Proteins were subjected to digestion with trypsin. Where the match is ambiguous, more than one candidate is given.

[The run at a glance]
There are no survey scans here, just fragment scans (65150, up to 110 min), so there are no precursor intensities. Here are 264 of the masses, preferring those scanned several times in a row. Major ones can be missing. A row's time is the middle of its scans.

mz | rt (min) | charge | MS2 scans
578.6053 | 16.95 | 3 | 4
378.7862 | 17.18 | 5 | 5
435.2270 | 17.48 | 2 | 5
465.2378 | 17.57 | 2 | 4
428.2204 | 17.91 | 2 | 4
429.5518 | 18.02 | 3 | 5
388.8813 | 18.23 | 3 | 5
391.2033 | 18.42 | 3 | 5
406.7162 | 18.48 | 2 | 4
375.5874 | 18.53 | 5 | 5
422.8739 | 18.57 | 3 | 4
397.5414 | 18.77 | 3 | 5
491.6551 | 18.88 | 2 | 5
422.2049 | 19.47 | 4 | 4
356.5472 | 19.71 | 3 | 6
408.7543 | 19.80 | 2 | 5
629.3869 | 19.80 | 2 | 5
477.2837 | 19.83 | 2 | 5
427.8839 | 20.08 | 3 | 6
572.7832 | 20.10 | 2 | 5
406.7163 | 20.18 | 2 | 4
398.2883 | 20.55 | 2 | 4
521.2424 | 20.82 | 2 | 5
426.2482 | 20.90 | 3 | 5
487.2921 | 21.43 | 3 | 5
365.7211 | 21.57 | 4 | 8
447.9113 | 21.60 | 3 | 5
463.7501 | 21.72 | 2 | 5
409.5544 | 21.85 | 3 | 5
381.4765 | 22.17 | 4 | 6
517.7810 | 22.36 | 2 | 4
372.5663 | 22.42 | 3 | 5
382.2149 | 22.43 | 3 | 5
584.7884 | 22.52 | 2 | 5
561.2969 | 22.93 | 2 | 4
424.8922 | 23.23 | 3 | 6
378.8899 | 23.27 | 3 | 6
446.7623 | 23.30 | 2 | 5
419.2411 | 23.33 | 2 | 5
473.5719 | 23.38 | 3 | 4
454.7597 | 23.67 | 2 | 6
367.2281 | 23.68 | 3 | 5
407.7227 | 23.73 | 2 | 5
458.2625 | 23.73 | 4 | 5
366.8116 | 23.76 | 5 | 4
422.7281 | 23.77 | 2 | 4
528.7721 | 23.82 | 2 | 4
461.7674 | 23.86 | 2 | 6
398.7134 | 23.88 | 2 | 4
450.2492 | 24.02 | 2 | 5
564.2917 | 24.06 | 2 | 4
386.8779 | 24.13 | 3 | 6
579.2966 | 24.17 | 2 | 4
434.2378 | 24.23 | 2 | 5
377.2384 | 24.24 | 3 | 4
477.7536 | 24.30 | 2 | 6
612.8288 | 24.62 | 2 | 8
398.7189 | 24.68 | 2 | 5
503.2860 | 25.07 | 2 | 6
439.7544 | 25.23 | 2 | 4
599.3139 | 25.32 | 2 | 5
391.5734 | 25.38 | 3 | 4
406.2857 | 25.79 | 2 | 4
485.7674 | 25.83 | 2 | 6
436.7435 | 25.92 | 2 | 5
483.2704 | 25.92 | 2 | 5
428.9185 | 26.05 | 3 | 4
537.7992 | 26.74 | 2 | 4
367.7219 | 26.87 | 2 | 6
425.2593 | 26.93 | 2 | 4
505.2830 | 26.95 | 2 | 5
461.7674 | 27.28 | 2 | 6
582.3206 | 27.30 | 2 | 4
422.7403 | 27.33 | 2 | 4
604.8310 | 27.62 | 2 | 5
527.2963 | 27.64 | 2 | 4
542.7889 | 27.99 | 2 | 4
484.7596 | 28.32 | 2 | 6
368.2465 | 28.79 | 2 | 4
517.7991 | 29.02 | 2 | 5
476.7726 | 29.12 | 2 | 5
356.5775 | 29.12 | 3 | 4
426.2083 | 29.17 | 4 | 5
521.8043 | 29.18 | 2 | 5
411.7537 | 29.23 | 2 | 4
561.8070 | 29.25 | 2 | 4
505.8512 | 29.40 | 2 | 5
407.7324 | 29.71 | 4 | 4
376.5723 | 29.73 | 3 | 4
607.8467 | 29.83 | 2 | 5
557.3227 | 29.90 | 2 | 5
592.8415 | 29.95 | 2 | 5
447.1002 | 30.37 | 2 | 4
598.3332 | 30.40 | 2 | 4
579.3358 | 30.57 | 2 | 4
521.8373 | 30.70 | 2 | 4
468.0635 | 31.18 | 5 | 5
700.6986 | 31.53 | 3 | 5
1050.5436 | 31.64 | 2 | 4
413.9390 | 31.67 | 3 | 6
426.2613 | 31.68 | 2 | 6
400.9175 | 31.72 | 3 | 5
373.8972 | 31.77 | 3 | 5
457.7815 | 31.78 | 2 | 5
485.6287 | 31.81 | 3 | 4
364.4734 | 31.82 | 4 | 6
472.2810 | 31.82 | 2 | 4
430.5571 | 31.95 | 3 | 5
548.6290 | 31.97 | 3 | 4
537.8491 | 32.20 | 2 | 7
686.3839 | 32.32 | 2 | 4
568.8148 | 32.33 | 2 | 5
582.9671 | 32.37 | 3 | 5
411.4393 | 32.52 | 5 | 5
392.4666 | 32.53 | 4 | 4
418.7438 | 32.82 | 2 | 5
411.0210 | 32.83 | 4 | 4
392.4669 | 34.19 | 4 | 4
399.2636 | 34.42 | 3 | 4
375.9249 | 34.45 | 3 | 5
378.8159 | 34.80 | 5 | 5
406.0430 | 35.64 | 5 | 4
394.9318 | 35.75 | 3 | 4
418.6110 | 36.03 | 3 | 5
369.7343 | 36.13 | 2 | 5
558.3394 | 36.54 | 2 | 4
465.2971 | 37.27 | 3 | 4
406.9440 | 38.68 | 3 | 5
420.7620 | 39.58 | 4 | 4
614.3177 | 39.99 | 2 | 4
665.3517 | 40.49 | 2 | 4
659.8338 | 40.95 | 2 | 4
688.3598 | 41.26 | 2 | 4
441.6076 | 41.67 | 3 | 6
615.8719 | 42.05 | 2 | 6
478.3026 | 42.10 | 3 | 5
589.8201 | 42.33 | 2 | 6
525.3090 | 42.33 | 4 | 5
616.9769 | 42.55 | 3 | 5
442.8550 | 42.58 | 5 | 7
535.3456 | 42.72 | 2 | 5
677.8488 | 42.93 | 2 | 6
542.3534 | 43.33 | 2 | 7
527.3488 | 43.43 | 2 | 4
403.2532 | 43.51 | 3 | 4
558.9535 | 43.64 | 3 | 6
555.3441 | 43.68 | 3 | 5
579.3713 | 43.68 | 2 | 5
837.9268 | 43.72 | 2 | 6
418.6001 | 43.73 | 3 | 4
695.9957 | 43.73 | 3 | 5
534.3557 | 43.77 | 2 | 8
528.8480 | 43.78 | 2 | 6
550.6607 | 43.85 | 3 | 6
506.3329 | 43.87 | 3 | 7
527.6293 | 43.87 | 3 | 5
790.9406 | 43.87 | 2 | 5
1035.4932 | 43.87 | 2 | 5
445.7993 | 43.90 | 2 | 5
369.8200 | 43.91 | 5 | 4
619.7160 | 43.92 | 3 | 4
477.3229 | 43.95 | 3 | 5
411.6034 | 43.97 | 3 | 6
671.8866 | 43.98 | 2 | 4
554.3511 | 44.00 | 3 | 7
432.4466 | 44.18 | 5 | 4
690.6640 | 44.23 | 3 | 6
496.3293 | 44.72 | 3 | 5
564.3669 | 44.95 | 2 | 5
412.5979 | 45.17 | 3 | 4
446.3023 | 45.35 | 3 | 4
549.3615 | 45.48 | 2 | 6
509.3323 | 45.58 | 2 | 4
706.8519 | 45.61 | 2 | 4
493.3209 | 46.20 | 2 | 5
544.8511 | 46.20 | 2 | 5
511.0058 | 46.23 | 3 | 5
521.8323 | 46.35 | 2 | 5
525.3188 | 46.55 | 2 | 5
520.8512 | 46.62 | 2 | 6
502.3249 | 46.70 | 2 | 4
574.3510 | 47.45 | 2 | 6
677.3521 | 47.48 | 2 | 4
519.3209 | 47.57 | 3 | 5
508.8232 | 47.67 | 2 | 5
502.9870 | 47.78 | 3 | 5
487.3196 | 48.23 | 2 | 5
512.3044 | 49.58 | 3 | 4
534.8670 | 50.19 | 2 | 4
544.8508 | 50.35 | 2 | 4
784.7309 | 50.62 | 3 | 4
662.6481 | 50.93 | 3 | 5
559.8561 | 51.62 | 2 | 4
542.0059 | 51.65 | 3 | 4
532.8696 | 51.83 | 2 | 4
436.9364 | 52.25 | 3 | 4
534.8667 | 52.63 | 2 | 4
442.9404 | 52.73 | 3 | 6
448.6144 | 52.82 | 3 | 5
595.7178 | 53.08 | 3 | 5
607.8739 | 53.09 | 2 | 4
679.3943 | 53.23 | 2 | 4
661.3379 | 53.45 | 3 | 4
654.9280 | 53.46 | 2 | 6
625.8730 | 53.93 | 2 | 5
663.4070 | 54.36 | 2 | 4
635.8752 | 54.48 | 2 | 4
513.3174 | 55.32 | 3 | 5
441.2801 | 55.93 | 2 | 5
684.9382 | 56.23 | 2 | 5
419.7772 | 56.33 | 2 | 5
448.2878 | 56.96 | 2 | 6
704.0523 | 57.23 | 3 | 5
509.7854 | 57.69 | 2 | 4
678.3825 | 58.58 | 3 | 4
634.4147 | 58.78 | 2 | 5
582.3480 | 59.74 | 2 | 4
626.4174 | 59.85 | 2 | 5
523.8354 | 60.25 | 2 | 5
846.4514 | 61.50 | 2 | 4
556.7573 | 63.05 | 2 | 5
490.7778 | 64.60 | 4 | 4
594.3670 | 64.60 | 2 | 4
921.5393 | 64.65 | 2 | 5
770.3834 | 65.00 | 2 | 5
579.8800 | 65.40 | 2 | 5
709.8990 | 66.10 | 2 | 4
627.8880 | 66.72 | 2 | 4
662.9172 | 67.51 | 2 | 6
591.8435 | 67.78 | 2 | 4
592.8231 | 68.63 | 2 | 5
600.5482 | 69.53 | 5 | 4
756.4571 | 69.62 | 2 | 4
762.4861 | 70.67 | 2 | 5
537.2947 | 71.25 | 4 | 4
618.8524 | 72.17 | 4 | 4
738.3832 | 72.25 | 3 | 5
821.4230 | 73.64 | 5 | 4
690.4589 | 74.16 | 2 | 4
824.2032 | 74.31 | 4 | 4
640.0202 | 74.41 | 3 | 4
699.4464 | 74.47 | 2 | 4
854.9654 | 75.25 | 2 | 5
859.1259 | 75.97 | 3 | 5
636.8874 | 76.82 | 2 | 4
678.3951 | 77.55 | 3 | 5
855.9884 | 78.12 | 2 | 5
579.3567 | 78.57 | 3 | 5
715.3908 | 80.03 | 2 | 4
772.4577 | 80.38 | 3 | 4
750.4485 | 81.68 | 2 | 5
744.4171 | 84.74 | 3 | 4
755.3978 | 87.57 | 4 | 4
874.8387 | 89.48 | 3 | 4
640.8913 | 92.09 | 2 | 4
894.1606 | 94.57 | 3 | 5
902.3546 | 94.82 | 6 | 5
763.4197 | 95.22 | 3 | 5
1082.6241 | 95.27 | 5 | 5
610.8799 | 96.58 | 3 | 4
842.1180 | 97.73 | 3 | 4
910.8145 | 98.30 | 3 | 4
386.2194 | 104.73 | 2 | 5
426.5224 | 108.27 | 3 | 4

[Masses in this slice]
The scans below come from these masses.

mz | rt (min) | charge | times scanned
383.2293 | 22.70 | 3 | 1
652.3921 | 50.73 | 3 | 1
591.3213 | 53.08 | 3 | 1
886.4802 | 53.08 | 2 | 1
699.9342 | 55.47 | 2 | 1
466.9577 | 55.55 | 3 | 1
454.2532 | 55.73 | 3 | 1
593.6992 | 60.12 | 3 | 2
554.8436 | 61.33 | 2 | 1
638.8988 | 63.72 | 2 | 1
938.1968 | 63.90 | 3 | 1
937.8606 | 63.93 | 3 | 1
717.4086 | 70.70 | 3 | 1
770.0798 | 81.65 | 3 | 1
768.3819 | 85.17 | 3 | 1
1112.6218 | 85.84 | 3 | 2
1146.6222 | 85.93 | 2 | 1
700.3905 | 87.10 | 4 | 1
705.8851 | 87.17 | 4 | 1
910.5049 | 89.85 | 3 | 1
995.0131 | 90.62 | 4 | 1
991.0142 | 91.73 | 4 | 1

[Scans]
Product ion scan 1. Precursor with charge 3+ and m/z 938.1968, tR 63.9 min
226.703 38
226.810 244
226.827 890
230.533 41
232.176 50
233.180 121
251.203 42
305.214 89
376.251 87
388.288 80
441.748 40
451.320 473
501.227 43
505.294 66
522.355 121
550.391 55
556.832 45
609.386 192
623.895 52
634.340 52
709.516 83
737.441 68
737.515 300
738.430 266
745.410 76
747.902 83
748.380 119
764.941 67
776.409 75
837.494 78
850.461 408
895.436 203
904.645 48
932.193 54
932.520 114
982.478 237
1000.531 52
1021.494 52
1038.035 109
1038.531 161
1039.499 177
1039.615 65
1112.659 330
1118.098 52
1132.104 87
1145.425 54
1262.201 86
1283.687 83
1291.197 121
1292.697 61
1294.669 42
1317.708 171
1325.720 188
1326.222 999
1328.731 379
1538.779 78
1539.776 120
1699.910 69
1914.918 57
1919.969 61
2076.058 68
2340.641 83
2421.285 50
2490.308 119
ID: [+304.2071]-K[+304.2071]PYDYPRPEMVNYVK[+304.2071] selected as M+1 (60%)
Fragment matches: y_1 (451.320), y_2 (550.391), y_8 (1283.687), y_11 (1699.910), y_11++ (850.461), y_14++ (1038.035), b_1 (737.515), b_4 (1112.659), b_4++ (556.832), b_7++ (764.941), a_1 (709.516), p-NH3+++ (932.193), whole tag (305.214), p-NH3+++ isotope (932.520), y_14++ isotope (1038.531)

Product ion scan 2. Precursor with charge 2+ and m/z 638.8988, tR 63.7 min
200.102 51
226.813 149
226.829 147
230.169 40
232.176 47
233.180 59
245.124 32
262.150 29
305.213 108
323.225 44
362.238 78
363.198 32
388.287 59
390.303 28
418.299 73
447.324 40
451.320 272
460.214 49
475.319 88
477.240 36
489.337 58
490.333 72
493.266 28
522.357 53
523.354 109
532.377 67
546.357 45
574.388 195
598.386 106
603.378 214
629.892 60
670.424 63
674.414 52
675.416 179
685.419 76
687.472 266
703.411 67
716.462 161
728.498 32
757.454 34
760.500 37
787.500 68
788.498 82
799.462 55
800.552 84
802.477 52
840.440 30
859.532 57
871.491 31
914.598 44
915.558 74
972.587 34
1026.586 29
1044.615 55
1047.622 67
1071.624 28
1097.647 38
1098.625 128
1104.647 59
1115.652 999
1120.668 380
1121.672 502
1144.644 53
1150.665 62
ID: [+304.2071]-GIVLINTSR (99%)
Fragment matches: y_2 (262.150), y_3 (363.198), y_4 (477.240), y_6 (703.411), y_7 (802.477), y_8 (915.558), b_1 (362.238), b_2 (475.319), b_3 (574.388), b_4 (687.472), b_5 (800.552), b_6 (914.598), y_2-NH3 (245.124), y_4-NH3 (460.214), a_2 (447.324), p-H2O++ (629.892), whole tag (305.213)

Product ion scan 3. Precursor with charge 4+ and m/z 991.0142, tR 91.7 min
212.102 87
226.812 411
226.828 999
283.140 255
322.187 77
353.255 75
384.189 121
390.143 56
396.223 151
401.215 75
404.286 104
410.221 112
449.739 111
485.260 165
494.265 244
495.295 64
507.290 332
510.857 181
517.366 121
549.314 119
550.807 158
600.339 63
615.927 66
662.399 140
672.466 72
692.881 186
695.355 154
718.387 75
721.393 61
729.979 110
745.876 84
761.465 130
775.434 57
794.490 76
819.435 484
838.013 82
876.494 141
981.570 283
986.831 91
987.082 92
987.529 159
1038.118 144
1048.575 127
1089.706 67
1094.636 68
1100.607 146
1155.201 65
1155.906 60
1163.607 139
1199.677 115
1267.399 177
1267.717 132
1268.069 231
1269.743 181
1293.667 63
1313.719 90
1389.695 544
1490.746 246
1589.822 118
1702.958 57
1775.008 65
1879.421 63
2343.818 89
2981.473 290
ID: [+304.2071]-AMPNTPALVNAGM[+15.9949]TSVTPNALVTPEDTADVLNIFR (99%)
Fragment matches: y_2 (322.187), y_4 (549.314), y_5 (662.399), y_6 (761.465), y_7 (876.494), y_9 (1048.575), y_10 (1163.607), y_12 (1389.695), y_12++ (695.355), y_13 (1490.746), y_13++ (745.876), y_14 (1589.822), b_2 (507.290), b_4 (718.387), b_5 (819.435), b_7 (987.529), b_8 (1100.607), b_9 (1199.677), b_10 (1313.719), int PNA (283.140), int NTPA (384.189), int NAGM[+15.9949] (390.143), int PNAL (396.223), int PALVN (495.295)

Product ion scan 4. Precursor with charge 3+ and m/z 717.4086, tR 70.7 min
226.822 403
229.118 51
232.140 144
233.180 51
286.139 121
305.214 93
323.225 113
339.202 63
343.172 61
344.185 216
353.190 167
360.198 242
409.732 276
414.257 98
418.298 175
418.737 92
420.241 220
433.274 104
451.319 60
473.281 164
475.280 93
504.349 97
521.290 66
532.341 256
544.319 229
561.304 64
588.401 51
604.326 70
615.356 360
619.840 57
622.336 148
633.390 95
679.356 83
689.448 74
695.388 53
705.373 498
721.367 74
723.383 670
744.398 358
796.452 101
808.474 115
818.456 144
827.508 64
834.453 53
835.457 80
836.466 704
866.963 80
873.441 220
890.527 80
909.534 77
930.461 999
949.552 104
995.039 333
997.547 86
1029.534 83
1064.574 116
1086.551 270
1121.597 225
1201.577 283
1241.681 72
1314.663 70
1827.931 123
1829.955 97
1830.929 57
ID: [+304.2071]-LSQYILEGDK[+304.2071]GYR (90%)
Fragment matches: y_4 (827.508), y_4++ (414.257), y_8 (1241.681), y_12++ (866.963), b_1 (418.298), b_3 (633.390), b_4 (796.452), b_5 (909.534), whole tag (305.214)
Probably co-isolated: [+304.2071]-DTTTIIDGVGEEAAIQGR (3+), giving y_2 (232.140), y_3 (360.198), y_4 (473.281), b_2 (521.290), y_5 (544.319), y_6 (615.356), b_3 (622.336), b_4 (723.383), y_7 (744.398), b_5 (836.466), y_8 (873.441), y_9 (930.461), b_6 (949.552), y_10 (1029.534), b_7 (1064.574), y_11 (1086.551), b_8 (1121.597), y_12 (1201.577), y_13 (1314.663)

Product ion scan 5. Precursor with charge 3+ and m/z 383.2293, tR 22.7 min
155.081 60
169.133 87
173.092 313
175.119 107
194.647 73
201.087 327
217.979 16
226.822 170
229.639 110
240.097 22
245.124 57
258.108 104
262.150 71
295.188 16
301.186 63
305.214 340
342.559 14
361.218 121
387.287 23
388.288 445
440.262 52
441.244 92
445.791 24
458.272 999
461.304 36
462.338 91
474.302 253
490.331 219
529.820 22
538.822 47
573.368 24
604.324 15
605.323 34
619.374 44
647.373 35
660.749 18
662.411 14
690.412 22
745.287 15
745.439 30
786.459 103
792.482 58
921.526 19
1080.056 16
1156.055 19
ID: AEGK[+304.2071]PVSR (99%)
Fragment matches: y_1 (175.119), y_2 (262.150), y_3 (361.218), y_4 (458.272), y_4++ (229.639), y_5++ (445.791), y_6++ (474.302), y_7++ (538.822), b_2 (201.087), b_3 (258.108), b_4 (690.412), y_2-NH3 (245.124), y_4-H2O (440.262), y_4-NH3 (441.244), y_7-H2O++ (529.820), b_3-H2O (240.097), a_2 (173.092), a_4 (662.411), int GK[+304.2071]-CO (462.338), int GK[+304.2071] (490.331), int EGK[+304.2071] (619.374), whole tag (305.214)

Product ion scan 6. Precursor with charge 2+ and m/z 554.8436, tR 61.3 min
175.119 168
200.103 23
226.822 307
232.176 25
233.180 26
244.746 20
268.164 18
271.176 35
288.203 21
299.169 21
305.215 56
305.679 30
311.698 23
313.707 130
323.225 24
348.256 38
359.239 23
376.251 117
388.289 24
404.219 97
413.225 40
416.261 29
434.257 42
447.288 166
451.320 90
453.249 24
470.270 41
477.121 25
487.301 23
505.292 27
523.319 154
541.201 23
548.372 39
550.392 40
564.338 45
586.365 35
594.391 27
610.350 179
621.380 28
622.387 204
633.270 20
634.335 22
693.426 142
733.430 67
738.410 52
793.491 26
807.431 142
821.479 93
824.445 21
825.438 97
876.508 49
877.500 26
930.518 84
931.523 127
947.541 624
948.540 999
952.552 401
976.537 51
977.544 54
ID: [+304.2071]-AFVAQLR (99%)
Fragment matches: y_1 (175.119), y_2 (288.203), y_3 (416.261), y_4 (487.301), y_5 (586.365), y_6 (733.430), b_1 (376.251), b_2 (523.319), b_3 (622.387), b_4 (693.426), b_5 (821.479), y_2-NH3 (271.176), y_4-NH3 (470.270), a_1 (348.256), a_3 (594.391), a_5 (793.491), int VAQ (299.169), whole tag (305.215)

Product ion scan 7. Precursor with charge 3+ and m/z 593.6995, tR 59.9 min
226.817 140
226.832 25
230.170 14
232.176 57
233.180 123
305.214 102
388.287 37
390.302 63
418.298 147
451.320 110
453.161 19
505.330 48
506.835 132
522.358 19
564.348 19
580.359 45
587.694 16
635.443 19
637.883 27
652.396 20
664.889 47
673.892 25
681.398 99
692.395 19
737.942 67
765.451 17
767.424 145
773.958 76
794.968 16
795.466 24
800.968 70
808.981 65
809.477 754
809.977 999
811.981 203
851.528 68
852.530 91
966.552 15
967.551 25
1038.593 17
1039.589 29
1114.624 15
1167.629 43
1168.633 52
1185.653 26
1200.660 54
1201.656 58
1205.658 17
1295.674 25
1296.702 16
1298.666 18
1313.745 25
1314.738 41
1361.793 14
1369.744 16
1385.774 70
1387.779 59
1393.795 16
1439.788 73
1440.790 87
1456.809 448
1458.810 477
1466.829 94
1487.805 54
ID: [+304.2071]-LSFDK[+304.2071]EK[+304.2071] (99%)
Fragment matches: y_1 (451.320), y_2 (580.359), y_3++ (506.835), y_4++ (564.348), y_5++ (637.883), y_6 (1361.793), y_6++ (681.398), b_1 (418.298), b_2 (505.330), b_3 (652.396), b_4 (767.424), b_6++ (664.889), a_1 (390.302), p-H2O+++ (587.694), whole tag (305.214)

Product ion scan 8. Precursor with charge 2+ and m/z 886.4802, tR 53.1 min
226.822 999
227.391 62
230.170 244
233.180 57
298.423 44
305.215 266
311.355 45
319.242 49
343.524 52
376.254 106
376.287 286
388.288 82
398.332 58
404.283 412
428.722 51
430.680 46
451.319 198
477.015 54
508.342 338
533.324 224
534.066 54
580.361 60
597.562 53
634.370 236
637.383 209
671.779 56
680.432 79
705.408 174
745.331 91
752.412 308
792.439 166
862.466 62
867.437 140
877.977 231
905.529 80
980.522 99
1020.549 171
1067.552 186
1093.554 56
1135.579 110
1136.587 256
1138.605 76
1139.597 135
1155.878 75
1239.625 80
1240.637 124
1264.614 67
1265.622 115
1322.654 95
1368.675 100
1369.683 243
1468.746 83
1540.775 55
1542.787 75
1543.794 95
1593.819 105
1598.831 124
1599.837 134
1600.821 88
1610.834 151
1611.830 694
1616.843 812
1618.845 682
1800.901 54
ID: [+304.2071]-VETASLDDEGK[+304.2071] (99%)
Fragment matches: y_1 (451.319), y_2 (508.342), y_3 (637.383), y_4 (752.412), y_5 (867.437), y_6 (980.522), y_7 (1067.552), y_9 (1239.625), y_10 (1368.675), b_1 (404.283), b_2 (533.324), b_3 (634.370), b_4 (705.408), b_5 (792.439), b_6 (905.529), b_7 (1020.549), b_8 (1135.579), b_9 (1264.614), a_1 (376.287), p-NH3++ (877.977), whole tag (305.215)

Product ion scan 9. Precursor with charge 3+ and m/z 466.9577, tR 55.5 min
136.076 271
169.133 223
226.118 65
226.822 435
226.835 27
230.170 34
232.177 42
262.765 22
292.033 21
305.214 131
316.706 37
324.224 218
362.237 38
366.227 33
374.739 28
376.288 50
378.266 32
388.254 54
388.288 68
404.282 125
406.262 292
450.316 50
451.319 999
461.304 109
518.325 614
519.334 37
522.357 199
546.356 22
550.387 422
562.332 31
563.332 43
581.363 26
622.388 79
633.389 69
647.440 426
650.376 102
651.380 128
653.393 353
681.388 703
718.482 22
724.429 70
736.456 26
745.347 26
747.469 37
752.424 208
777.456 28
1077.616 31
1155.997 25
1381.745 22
ID: [+304.2071]-VGGYAPVK[+304.2071] (99%)
Fragment matches: y_1 (451.319), y_2 (550.387), y_3 (647.440), y_3++ (324.224), y_4 (718.482), b_1 (404.282), b_2 (461.304), b_3 (518.325), b_4 (681.388), b_5 (752.424), a_1 (376.288), a_4 (653.393), a_5 (724.429), Imm-Y (136.076), whole tag (305.214)

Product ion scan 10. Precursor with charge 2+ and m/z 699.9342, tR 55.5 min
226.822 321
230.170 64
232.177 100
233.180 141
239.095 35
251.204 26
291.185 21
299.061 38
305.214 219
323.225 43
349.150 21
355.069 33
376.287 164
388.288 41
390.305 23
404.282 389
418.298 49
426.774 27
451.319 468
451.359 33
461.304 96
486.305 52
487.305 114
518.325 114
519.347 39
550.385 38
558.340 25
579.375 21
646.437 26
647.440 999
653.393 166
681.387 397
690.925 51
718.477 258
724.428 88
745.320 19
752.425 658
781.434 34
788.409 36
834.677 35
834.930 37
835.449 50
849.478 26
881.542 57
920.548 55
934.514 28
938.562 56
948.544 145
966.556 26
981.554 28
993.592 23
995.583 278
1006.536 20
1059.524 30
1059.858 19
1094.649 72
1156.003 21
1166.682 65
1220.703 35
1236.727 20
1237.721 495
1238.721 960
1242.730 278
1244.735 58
The same neutral mass as scan 9, in a different charge state and at about the same time. Shared peaks include that scan's b_2, b_3, b_4, b_5, y_1, y_2, y_3 and y_4.
ID: [+304.2071]-VGGYAPVK[+304.2071] (99%)
Fragment matches: y_1 (451.319), y_2 (550.385), y_3 (647.440), y_4 (718.477), y_5 (881.542), y_6 (938.562), y_7 (995.583), b_1 (404.282), b_2 (461.304), b_3 (518.325), b_4 (681.387), b_5 (752.425), b_6 (849.478), b_7 (948.544), a_1 (376.287), a_4 (653.393), a_5 (724.428), a_7 (920.548), p-H2O++ (690.925), int GGYA (349.150), whole tag (305.214)

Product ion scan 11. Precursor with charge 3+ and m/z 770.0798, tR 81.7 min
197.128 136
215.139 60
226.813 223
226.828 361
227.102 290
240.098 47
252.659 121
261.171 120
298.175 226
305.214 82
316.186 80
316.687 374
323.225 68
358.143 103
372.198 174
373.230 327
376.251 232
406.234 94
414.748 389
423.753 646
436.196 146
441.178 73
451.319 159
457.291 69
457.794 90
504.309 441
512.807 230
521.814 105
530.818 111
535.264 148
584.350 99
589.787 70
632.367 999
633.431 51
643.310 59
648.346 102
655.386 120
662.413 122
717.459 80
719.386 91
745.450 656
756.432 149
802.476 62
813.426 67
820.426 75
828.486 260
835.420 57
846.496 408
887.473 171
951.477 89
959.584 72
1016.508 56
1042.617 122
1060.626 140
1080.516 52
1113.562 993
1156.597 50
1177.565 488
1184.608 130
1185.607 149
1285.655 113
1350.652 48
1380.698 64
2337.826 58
ID: [+304.2071]-AQQLTLTAPEMTALVGGM[+15.9949]R (99%)
Fragment matches: y_4 (436.196), y_5 (535.264), y_6 (648.346), y_7 (719.386), y_8 (820.426), y_9 (951.477), y_10 (1080.516), y_11 (1177.565), b_1 (376.251), b_2 (504.309), b_3 (632.367), b_4 (745.450), b_5 (846.496), b_6 (959.584), b_7 (1060.626), y_4-CH4SO (372.198), y_6-CH4SO (584.350), y_7-CH4SO (655.386), y_8-CH4SO (756.432), y_9-CH4SO (887.473), y_11-CH4SO (1113.562), y_12-CH4SO (1184.608), y_13-CH4SO (1285.655), b_5-H2O (828.486), b_7-H2O (1042.617), a_4 (717.459), int TLT-H2O (298.175), int TLT (316.186), int PEM (358.143), int PEMTAL (643.310), whole tag (305.214), y_12-CH4SO isotope (1185.607)

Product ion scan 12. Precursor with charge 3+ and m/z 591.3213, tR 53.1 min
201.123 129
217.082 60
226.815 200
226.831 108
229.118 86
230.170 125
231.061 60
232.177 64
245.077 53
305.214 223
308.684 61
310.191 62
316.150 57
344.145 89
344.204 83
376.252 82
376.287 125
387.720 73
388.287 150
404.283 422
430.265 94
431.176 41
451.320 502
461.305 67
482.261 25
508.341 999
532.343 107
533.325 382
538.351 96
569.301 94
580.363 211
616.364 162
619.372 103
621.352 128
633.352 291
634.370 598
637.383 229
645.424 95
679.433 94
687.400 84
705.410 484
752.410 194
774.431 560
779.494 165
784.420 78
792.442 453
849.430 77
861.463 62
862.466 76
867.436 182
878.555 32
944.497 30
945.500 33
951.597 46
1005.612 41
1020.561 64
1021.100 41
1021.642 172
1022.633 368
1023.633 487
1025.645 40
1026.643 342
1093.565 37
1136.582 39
The same neutral mass as scan 8, in a different charge state and at about the same time. Recurring here: that scan's b_4, b_5, b_7, y_1, y_2, y_3, y_4 and y_5.
ID: [+304.2071]-VETASLDDEGK[+304.2071] (99%)
Fragment matches: y_1 (451.320), y_2 (508.341), y_3 (637.383), y_4 (752.410), y_5 (867.436), b_1 (404.283), b_2 (533.325), b_3 (634.370), b_4 (705.410), b_5 (792.442), b_7 (1020.561), y_3-H2O (619.372), y_3-H2O++ (310.191), y_5-H2O (849.430), b_3-H2O (616.364), b_4-H2O (687.400), b_5-H2O (774.431), a_1 (376.287), int SL (201.123), int DE-CO (217.082), int LD (229.118), int DD (231.061), int DE (245.077), int SLD (316.150), int LDD (344.145), int SLDD (431.176), whole tag (305.214)

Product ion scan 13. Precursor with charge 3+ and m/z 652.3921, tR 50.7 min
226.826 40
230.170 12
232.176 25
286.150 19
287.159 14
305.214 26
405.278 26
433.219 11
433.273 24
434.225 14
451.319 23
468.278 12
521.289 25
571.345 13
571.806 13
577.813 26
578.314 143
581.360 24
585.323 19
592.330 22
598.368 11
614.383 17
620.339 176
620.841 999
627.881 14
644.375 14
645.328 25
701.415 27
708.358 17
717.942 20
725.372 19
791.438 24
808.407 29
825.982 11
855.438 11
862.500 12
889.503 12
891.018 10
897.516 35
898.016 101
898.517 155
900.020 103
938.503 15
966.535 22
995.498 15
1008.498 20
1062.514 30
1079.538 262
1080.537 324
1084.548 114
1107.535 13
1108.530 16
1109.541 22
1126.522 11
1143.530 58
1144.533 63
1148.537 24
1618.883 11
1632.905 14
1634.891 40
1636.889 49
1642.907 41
ID: [+304.2071]-TDK[+304.2071]TSLSYK[+304.2071] (90%)
Fragment matches: y_1 (451.319), y_2 (614.383), y_3 (701.415), y_7++ (717.942), b_2 (521.289), b_5++ (571.345), b_6++ (627.881), whole tag (305.214)

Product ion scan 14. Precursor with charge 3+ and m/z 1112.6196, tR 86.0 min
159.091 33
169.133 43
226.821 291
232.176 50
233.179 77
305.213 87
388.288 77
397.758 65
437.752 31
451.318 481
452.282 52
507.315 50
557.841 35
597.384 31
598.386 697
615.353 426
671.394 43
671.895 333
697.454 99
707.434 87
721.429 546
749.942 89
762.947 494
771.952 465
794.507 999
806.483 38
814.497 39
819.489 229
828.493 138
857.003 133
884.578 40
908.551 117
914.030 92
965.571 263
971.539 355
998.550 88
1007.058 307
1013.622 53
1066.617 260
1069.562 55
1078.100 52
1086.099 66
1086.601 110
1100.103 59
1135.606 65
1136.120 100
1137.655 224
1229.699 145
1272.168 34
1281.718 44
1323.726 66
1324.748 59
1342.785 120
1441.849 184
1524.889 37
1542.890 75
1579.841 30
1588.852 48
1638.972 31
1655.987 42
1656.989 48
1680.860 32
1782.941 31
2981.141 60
ID: [+304.2071]-FK[+304.2071]ETDLVTIGNDAWATGNPVFK[+304.2071] (99%)
Fragment matches: y_1 (451.318), y_2 (598.386), y_3 (697.454), y_4 (794.507), y_4++ (397.758), y_5 (908.551), y_6 (965.571), y_7 (1066.617), y_8 (1137.655), y_9 (1323.726), y_13 (1680.860), b_1 (452.282), b_2 (884.578), b_3 (1013.622), b_3++ (507.315), b_4++ (557.841), b_5 (1229.699), b_5++ (615.353), b_6 (1342.785), b_6++ (671.895), b_7 (1441.849), b_7++ (721.429), b_8 (1542.890), b_8++ (771.952), b_9 (1655.987), b_9++ (828.493), b_10++ (857.003), b_11++ (914.030), b_12++ (971.539), b_13++ (1007.058), b_14++ (1100.103), b_15++ (1135.606), b_8-H2O (1524.889), b_8-H2O++ (762.947), b_9-H2O++ (819.489), b_13-NH3++ (998.550), Imm-W (159.091), whole tag (305.213), b_9 isotope (1656.989)

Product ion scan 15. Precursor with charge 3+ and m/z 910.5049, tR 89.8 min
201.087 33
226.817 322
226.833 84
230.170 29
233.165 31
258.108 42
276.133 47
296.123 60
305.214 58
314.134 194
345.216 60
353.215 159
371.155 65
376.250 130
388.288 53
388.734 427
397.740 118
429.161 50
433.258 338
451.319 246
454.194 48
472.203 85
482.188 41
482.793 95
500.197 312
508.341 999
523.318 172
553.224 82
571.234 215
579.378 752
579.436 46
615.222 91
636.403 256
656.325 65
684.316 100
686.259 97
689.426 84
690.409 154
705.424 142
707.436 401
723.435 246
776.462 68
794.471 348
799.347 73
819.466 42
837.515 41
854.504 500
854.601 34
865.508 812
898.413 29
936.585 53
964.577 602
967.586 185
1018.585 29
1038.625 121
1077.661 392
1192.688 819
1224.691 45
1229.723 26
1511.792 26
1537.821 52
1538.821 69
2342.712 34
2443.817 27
ID: [+304.2071]-AFLSAAVLDPTDGEALFQAGK[+304.2071] (99%)
Fragment matches: y_1 (451.319), y_2 (508.341), y_3 (579.378), y_4 (707.436), y_5 (854.504), y_6 (967.586), y_7 (1038.625), y_9 (1224.691), y_12 (1537.821), b_1 (376.250), b_2 (523.318), b_3 (636.403), b_4 (723.435), b_5 (794.471), b_6 (865.508), b_7 (964.577), b_8 (1077.661), b_9 (1192.688), y_4-H2O (689.426), y_4-NH3 (690.409), b_4-H2O (705.424), b_5-H2O (776.462), a_6 (837.515), a_7 (936.585), int EA (201.087), int GEA (258.108), int FQ (276.133), int DPT-H2O (296.123), int DPT (314.134), int PTDG (371.155), int DPTD (429.161), int PTDGE (500.197), int PTDGEA (571.234), whole tag (305.214), y_12 isotope (1538.821)

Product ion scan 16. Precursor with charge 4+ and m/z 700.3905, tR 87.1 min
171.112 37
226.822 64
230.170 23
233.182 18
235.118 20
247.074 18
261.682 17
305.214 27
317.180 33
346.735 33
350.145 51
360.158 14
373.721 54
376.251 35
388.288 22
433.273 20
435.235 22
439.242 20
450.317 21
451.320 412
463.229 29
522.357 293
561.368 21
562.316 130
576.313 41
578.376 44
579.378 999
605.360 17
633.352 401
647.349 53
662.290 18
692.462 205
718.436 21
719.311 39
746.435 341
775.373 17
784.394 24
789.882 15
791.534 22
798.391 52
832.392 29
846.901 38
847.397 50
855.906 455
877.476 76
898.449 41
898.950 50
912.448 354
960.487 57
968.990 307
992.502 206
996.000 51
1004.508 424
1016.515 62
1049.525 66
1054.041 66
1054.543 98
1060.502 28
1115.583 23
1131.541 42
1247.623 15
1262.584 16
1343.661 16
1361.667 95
ID: [+304.2071]-AGEALMDGPTNPHDILAVLGAK[+304.2071] (99%)
Fragment matches: y_1 (451.320), y_2 (522.357), y_2++ (261.682), y_3 (579.378), y_4 (692.462), y_4++ (346.735), y_5 (791.534), b_1 (376.251), b_2 (433.273), b_3 (562.316), b_4 (633.352), b_5 (746.435), b_6 (877.476), b_7 (992.502), b_8 (1049.525), b_10 (1247.623), b_11 (1361.667), b_13++ (798.391), b_14++ (855.906), b_15++ (912.448), b_16++ (968.990), b_17++ (1004.508), b_18++ (1054.041), y_3-H2O (561.368), b_11-H2O (1343.661), b_13-NH3++ (789.882), b_14-H2O++ (846.901), b_14-NH3++ (847.397), b_17-NH3++ (996.000), a_4 (605.360), a_5 (718.436), int AV (171.112), int PH (235.118), int MD (247.074), int PHD (350.145), int LMD (360.158), int PHDI (463.229), int PHDIL (576.313), int PHDILA (647.349), int PTNPHD (662.290), whole tag (305.214), b_18++ isotope (1054.543)

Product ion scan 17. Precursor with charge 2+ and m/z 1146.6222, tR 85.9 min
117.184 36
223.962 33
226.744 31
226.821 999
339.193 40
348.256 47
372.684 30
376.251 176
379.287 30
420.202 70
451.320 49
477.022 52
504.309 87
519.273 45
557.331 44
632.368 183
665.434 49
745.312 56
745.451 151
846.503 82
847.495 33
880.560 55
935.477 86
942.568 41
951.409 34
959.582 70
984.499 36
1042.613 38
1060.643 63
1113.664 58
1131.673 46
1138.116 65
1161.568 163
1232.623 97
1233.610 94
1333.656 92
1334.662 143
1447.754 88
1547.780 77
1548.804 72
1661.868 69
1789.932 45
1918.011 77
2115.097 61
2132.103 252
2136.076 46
Compared with scan 11, this peptide measures about 15.99 Da lighter. Recurring here: scan 11's b_1, b_2, b_3, b_4, b_5, b_6 and b_7. Shifted by that mass: scan 11's y_4 to 420.202, y_5 to 519.273, y_9 to 935.477, y_11 to 1161.568.
ID: [+304.2071]-AQQLTLTAPEMTALVGGMR (99%)
Fragment matches: y_4 (420.202), y_5 (519.273), y_9 (935.477), y_11 (1161.568), y_12 (1232.623), y_13 (1333.656), y_15 (1547.780), b_1 (376.251), b_2 (504.309), b_3 (632.368), b_4 (745.451), b_5 (846.503), b_6 (959.582), b_7 (1060.643), b_8 (1131.673), b_6-NH3 (942.568), b_7-H2O (1042.613), b_8-H2O (1113.664), a_1 (348.256), p-NH3++ (1138.116), y_13 isotope (1334.662)

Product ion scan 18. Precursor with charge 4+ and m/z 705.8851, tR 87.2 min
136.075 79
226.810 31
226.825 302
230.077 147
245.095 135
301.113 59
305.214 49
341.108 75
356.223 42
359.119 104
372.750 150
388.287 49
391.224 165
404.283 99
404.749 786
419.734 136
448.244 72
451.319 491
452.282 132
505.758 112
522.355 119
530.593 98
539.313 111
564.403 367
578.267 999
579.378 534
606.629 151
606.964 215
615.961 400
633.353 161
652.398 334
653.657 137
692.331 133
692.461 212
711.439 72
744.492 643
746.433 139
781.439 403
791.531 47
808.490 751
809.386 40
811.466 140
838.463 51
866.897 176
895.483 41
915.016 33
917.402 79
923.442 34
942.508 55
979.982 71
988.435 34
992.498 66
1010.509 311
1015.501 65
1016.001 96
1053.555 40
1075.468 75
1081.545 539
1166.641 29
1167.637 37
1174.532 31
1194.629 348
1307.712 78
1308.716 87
ID: unknown

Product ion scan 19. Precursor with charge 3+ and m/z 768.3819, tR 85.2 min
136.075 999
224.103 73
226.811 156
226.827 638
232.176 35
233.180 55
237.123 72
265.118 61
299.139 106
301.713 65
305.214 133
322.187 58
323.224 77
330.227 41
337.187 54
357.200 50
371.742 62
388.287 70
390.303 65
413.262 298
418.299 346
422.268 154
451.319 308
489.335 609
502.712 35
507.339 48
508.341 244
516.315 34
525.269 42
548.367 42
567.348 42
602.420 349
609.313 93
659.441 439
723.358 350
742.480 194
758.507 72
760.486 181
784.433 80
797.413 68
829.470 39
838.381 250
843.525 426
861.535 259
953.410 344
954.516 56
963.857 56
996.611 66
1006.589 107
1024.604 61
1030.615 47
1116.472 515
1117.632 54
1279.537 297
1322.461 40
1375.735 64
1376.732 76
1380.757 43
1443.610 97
ID: [+304.2071]-IALGTTYYYDDNWTFR (99%)
Fragment matches: y_2 (322.187), y_4 (609.313), y_5 (723.358), y_6 (838.381), y_7 (953.410), y_8 (1116.472), y_9 (1279.537), b_1 (418.299), b_2 (489.335), b_3 (602.420), b_4 (659.441), b_5 (760.486), b_6 (861.535), b_7 (1024.604), b_5-H2O (742.480), b_6-H2O (843.525), b_7-H2O (1006.589), a_1 (390.303), int TY-CO (237.123), int TY (265.118), Imm-Y (136.075), whole tag (305.214)

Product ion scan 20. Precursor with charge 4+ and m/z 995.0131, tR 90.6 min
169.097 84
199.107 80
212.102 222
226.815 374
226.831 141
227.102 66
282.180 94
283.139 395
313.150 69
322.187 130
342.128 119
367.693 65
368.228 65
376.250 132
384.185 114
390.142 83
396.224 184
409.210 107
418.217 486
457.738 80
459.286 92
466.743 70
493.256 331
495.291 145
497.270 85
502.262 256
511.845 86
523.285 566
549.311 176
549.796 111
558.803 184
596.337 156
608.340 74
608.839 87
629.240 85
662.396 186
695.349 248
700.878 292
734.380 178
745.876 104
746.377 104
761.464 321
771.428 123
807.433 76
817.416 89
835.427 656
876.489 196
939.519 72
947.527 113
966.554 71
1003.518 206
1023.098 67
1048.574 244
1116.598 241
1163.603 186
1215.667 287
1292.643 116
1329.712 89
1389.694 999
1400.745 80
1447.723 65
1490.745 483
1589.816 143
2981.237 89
Relative to scan 3, this peptide measures about 16.00 Da heavier. The peaks in common include scan 3's y_7, y_9, y_10, y_12, y_12++, y_13, y_13++ and y_14. Moved by the same mass: that scan's b_2 to 523.285, b_4 to 734.380, b_5 to 835.427, b_7 to 1003.518, b_8 to 1116.598.
ID: [+304.2071]-AM[+15.9949]PNTPALVNAGM[+15.9949]TSVTPNALVTPEDTADVLNIFR (99%)
Fragment matches: y_2 (322.187), y_4 (549.311), y_5 (662.396), y_6 (761.464), y_7 (876.489), y_8 (947.527), y_9 (1048.574), y_10 (1163.603), y_11 (1292.643), y_12 (1389.694), y_12++ (695.349), y_13 (1490.745), y_13++ (745.876), y_14 (1589.816), b_1 (376.250), b_2 (523.285), b_4 (734.380), b_5 (835.427), b_7 (1003.518), b_8 (1116.598), b_9 (1215.667), b_10 (1329.712), b_11 (1400.745), b_2-CH4SO (459.286), b_5-CH4SO (771.428), b_5-H2O (817.416), b_7-CH4SO (939.519), a_2 (495.291), a_5 (807.433), int PA (169.097), int TP (199.107), int PN (212.102), int PE (227.102), int PAL (282.180), int PNA (283.139), int PNT (313.150), int PED (342.128), int NTPA (384.185), int NAGM[+15.9949] (390.142), int PNAL (396.224), int PNALVT (596.337), int PEDTAD (629.240), y_13++ isotope (746.377)

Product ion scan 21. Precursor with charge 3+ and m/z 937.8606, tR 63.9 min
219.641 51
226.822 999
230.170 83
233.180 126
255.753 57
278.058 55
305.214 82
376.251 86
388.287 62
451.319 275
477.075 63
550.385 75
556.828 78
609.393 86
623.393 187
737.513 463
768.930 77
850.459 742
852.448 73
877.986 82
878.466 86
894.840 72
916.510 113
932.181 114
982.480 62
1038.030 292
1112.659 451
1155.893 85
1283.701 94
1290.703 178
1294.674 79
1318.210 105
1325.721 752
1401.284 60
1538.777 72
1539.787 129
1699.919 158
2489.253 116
ID: [+304.2071]-K[+304.2071]PYDYPRPEMVNYVK[+304.2071] (99%)
Fragment matches: y_1 (451.319), y_2 (550.385), y_8 (1283.701), y_10++ (768.930), y_11 (1699.919), y_11++ (850.459), y_14++ (1038.030), b_1 (737.513), b_4 (1112.659), b_4++ (556.828), b_9++ (877.986), p-NH3+++ (932.181), whole tag (305.214)

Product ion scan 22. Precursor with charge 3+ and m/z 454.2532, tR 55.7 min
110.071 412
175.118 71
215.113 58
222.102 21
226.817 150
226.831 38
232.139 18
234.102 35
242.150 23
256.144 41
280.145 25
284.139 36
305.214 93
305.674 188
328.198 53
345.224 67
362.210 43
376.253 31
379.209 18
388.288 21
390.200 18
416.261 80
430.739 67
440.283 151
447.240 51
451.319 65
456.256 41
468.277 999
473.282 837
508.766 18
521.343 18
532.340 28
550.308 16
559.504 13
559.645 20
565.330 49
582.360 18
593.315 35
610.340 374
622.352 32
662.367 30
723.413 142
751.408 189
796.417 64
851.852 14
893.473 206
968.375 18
ID: [+304.2071]-YPWHGALGR (99%)
Fragment matches: y_1 (175.118), y_2 (232.139), y_3 (345.224), y_4 (416.261), y_5 (473.282), y_6 (610.340), y_6++ (305.674), y_7 (796.417), y_8 (893.473), y_8++ (447.240), b_1 (468.277), b_2 (565.330), b_3 (751.408), b_6++ (508.766), y_2-NH3 (215.113), y_3-NH3 (328.198), y_5-NH3 (456.256), y_6-NH3 (593.315), y_7-NH3++ (390.200), a_1 (440.283), a_3 (723.413), int GAL (242.150), int PW-CO (256.144), int PW (284.139), int HGAL (379.209), Imm-H (110.071), whole tag (305.214)

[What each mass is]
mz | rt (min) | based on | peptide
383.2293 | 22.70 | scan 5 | AEGK[+304.2071]PVSR
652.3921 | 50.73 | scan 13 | [+304.2071]-TDK[+304.2071]TSLSYK[+304.2071]
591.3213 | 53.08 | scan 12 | [+304.2071]-VETASLDDEGK[+304.2071]
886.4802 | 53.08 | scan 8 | [+304.2071]-VETASLDDEGK[+304.2071]
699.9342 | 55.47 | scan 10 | [+304.2071]-VGGYAPVK[+304.2071]
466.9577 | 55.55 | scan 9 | [+304.2071]-VGGYAPVK[+304.2071]
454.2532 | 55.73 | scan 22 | [+304.2071]-YPWHGALGR
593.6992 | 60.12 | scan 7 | [+304.2071]-LSFDK[+304.2071]EK[+304.2071]
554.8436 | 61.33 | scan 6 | [+304.2071]-AFVAQLR
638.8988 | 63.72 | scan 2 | [+304.2071]-GIVLINTSR
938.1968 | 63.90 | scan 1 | [+304.2071]-K[+304.2071]PYDYPRPEMVNYVK[+304.2071] selected as M+1 (uncertain)
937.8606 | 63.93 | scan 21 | [+304.2071]-K[+304.2071]PYDYPRPEMVNYVK[+304.2071]
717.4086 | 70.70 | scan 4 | [+304.2071]-LSQYILEGDK[+304.2071]GYR
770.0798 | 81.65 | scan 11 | [+304.2071]-AQQLTLTAPEMTALVGGM[+15.9949]R
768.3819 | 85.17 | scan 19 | [+304.2071]-IALGTTYYYDDNWTFR
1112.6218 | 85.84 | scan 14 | [+304.2071]-FK[+304.2071]ETDLVTIGNDAWATGNPVFK[+304.2071]
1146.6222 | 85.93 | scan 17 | [+304.2071]-AQQLTLTAPEMTALVGGMR
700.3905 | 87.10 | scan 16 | [+304.2071]-AGEALMDGPTNPHDILAVLGAK[+304.2071]
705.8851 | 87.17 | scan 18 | unknown
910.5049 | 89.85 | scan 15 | [+304.2071]-AFLSAAVLDPTDGEALFQAGK[+304.2071]
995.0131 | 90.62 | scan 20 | [+304.2071]-AM[+15.9949]PNTPALVNAGM[+15.9949]TSVTPNALVTPEDTADVLNIFR
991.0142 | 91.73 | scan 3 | [+304.2071]-AMPNTPALVNAGM[+15.9949]TSVTPNALVTPEDTADVLNIFR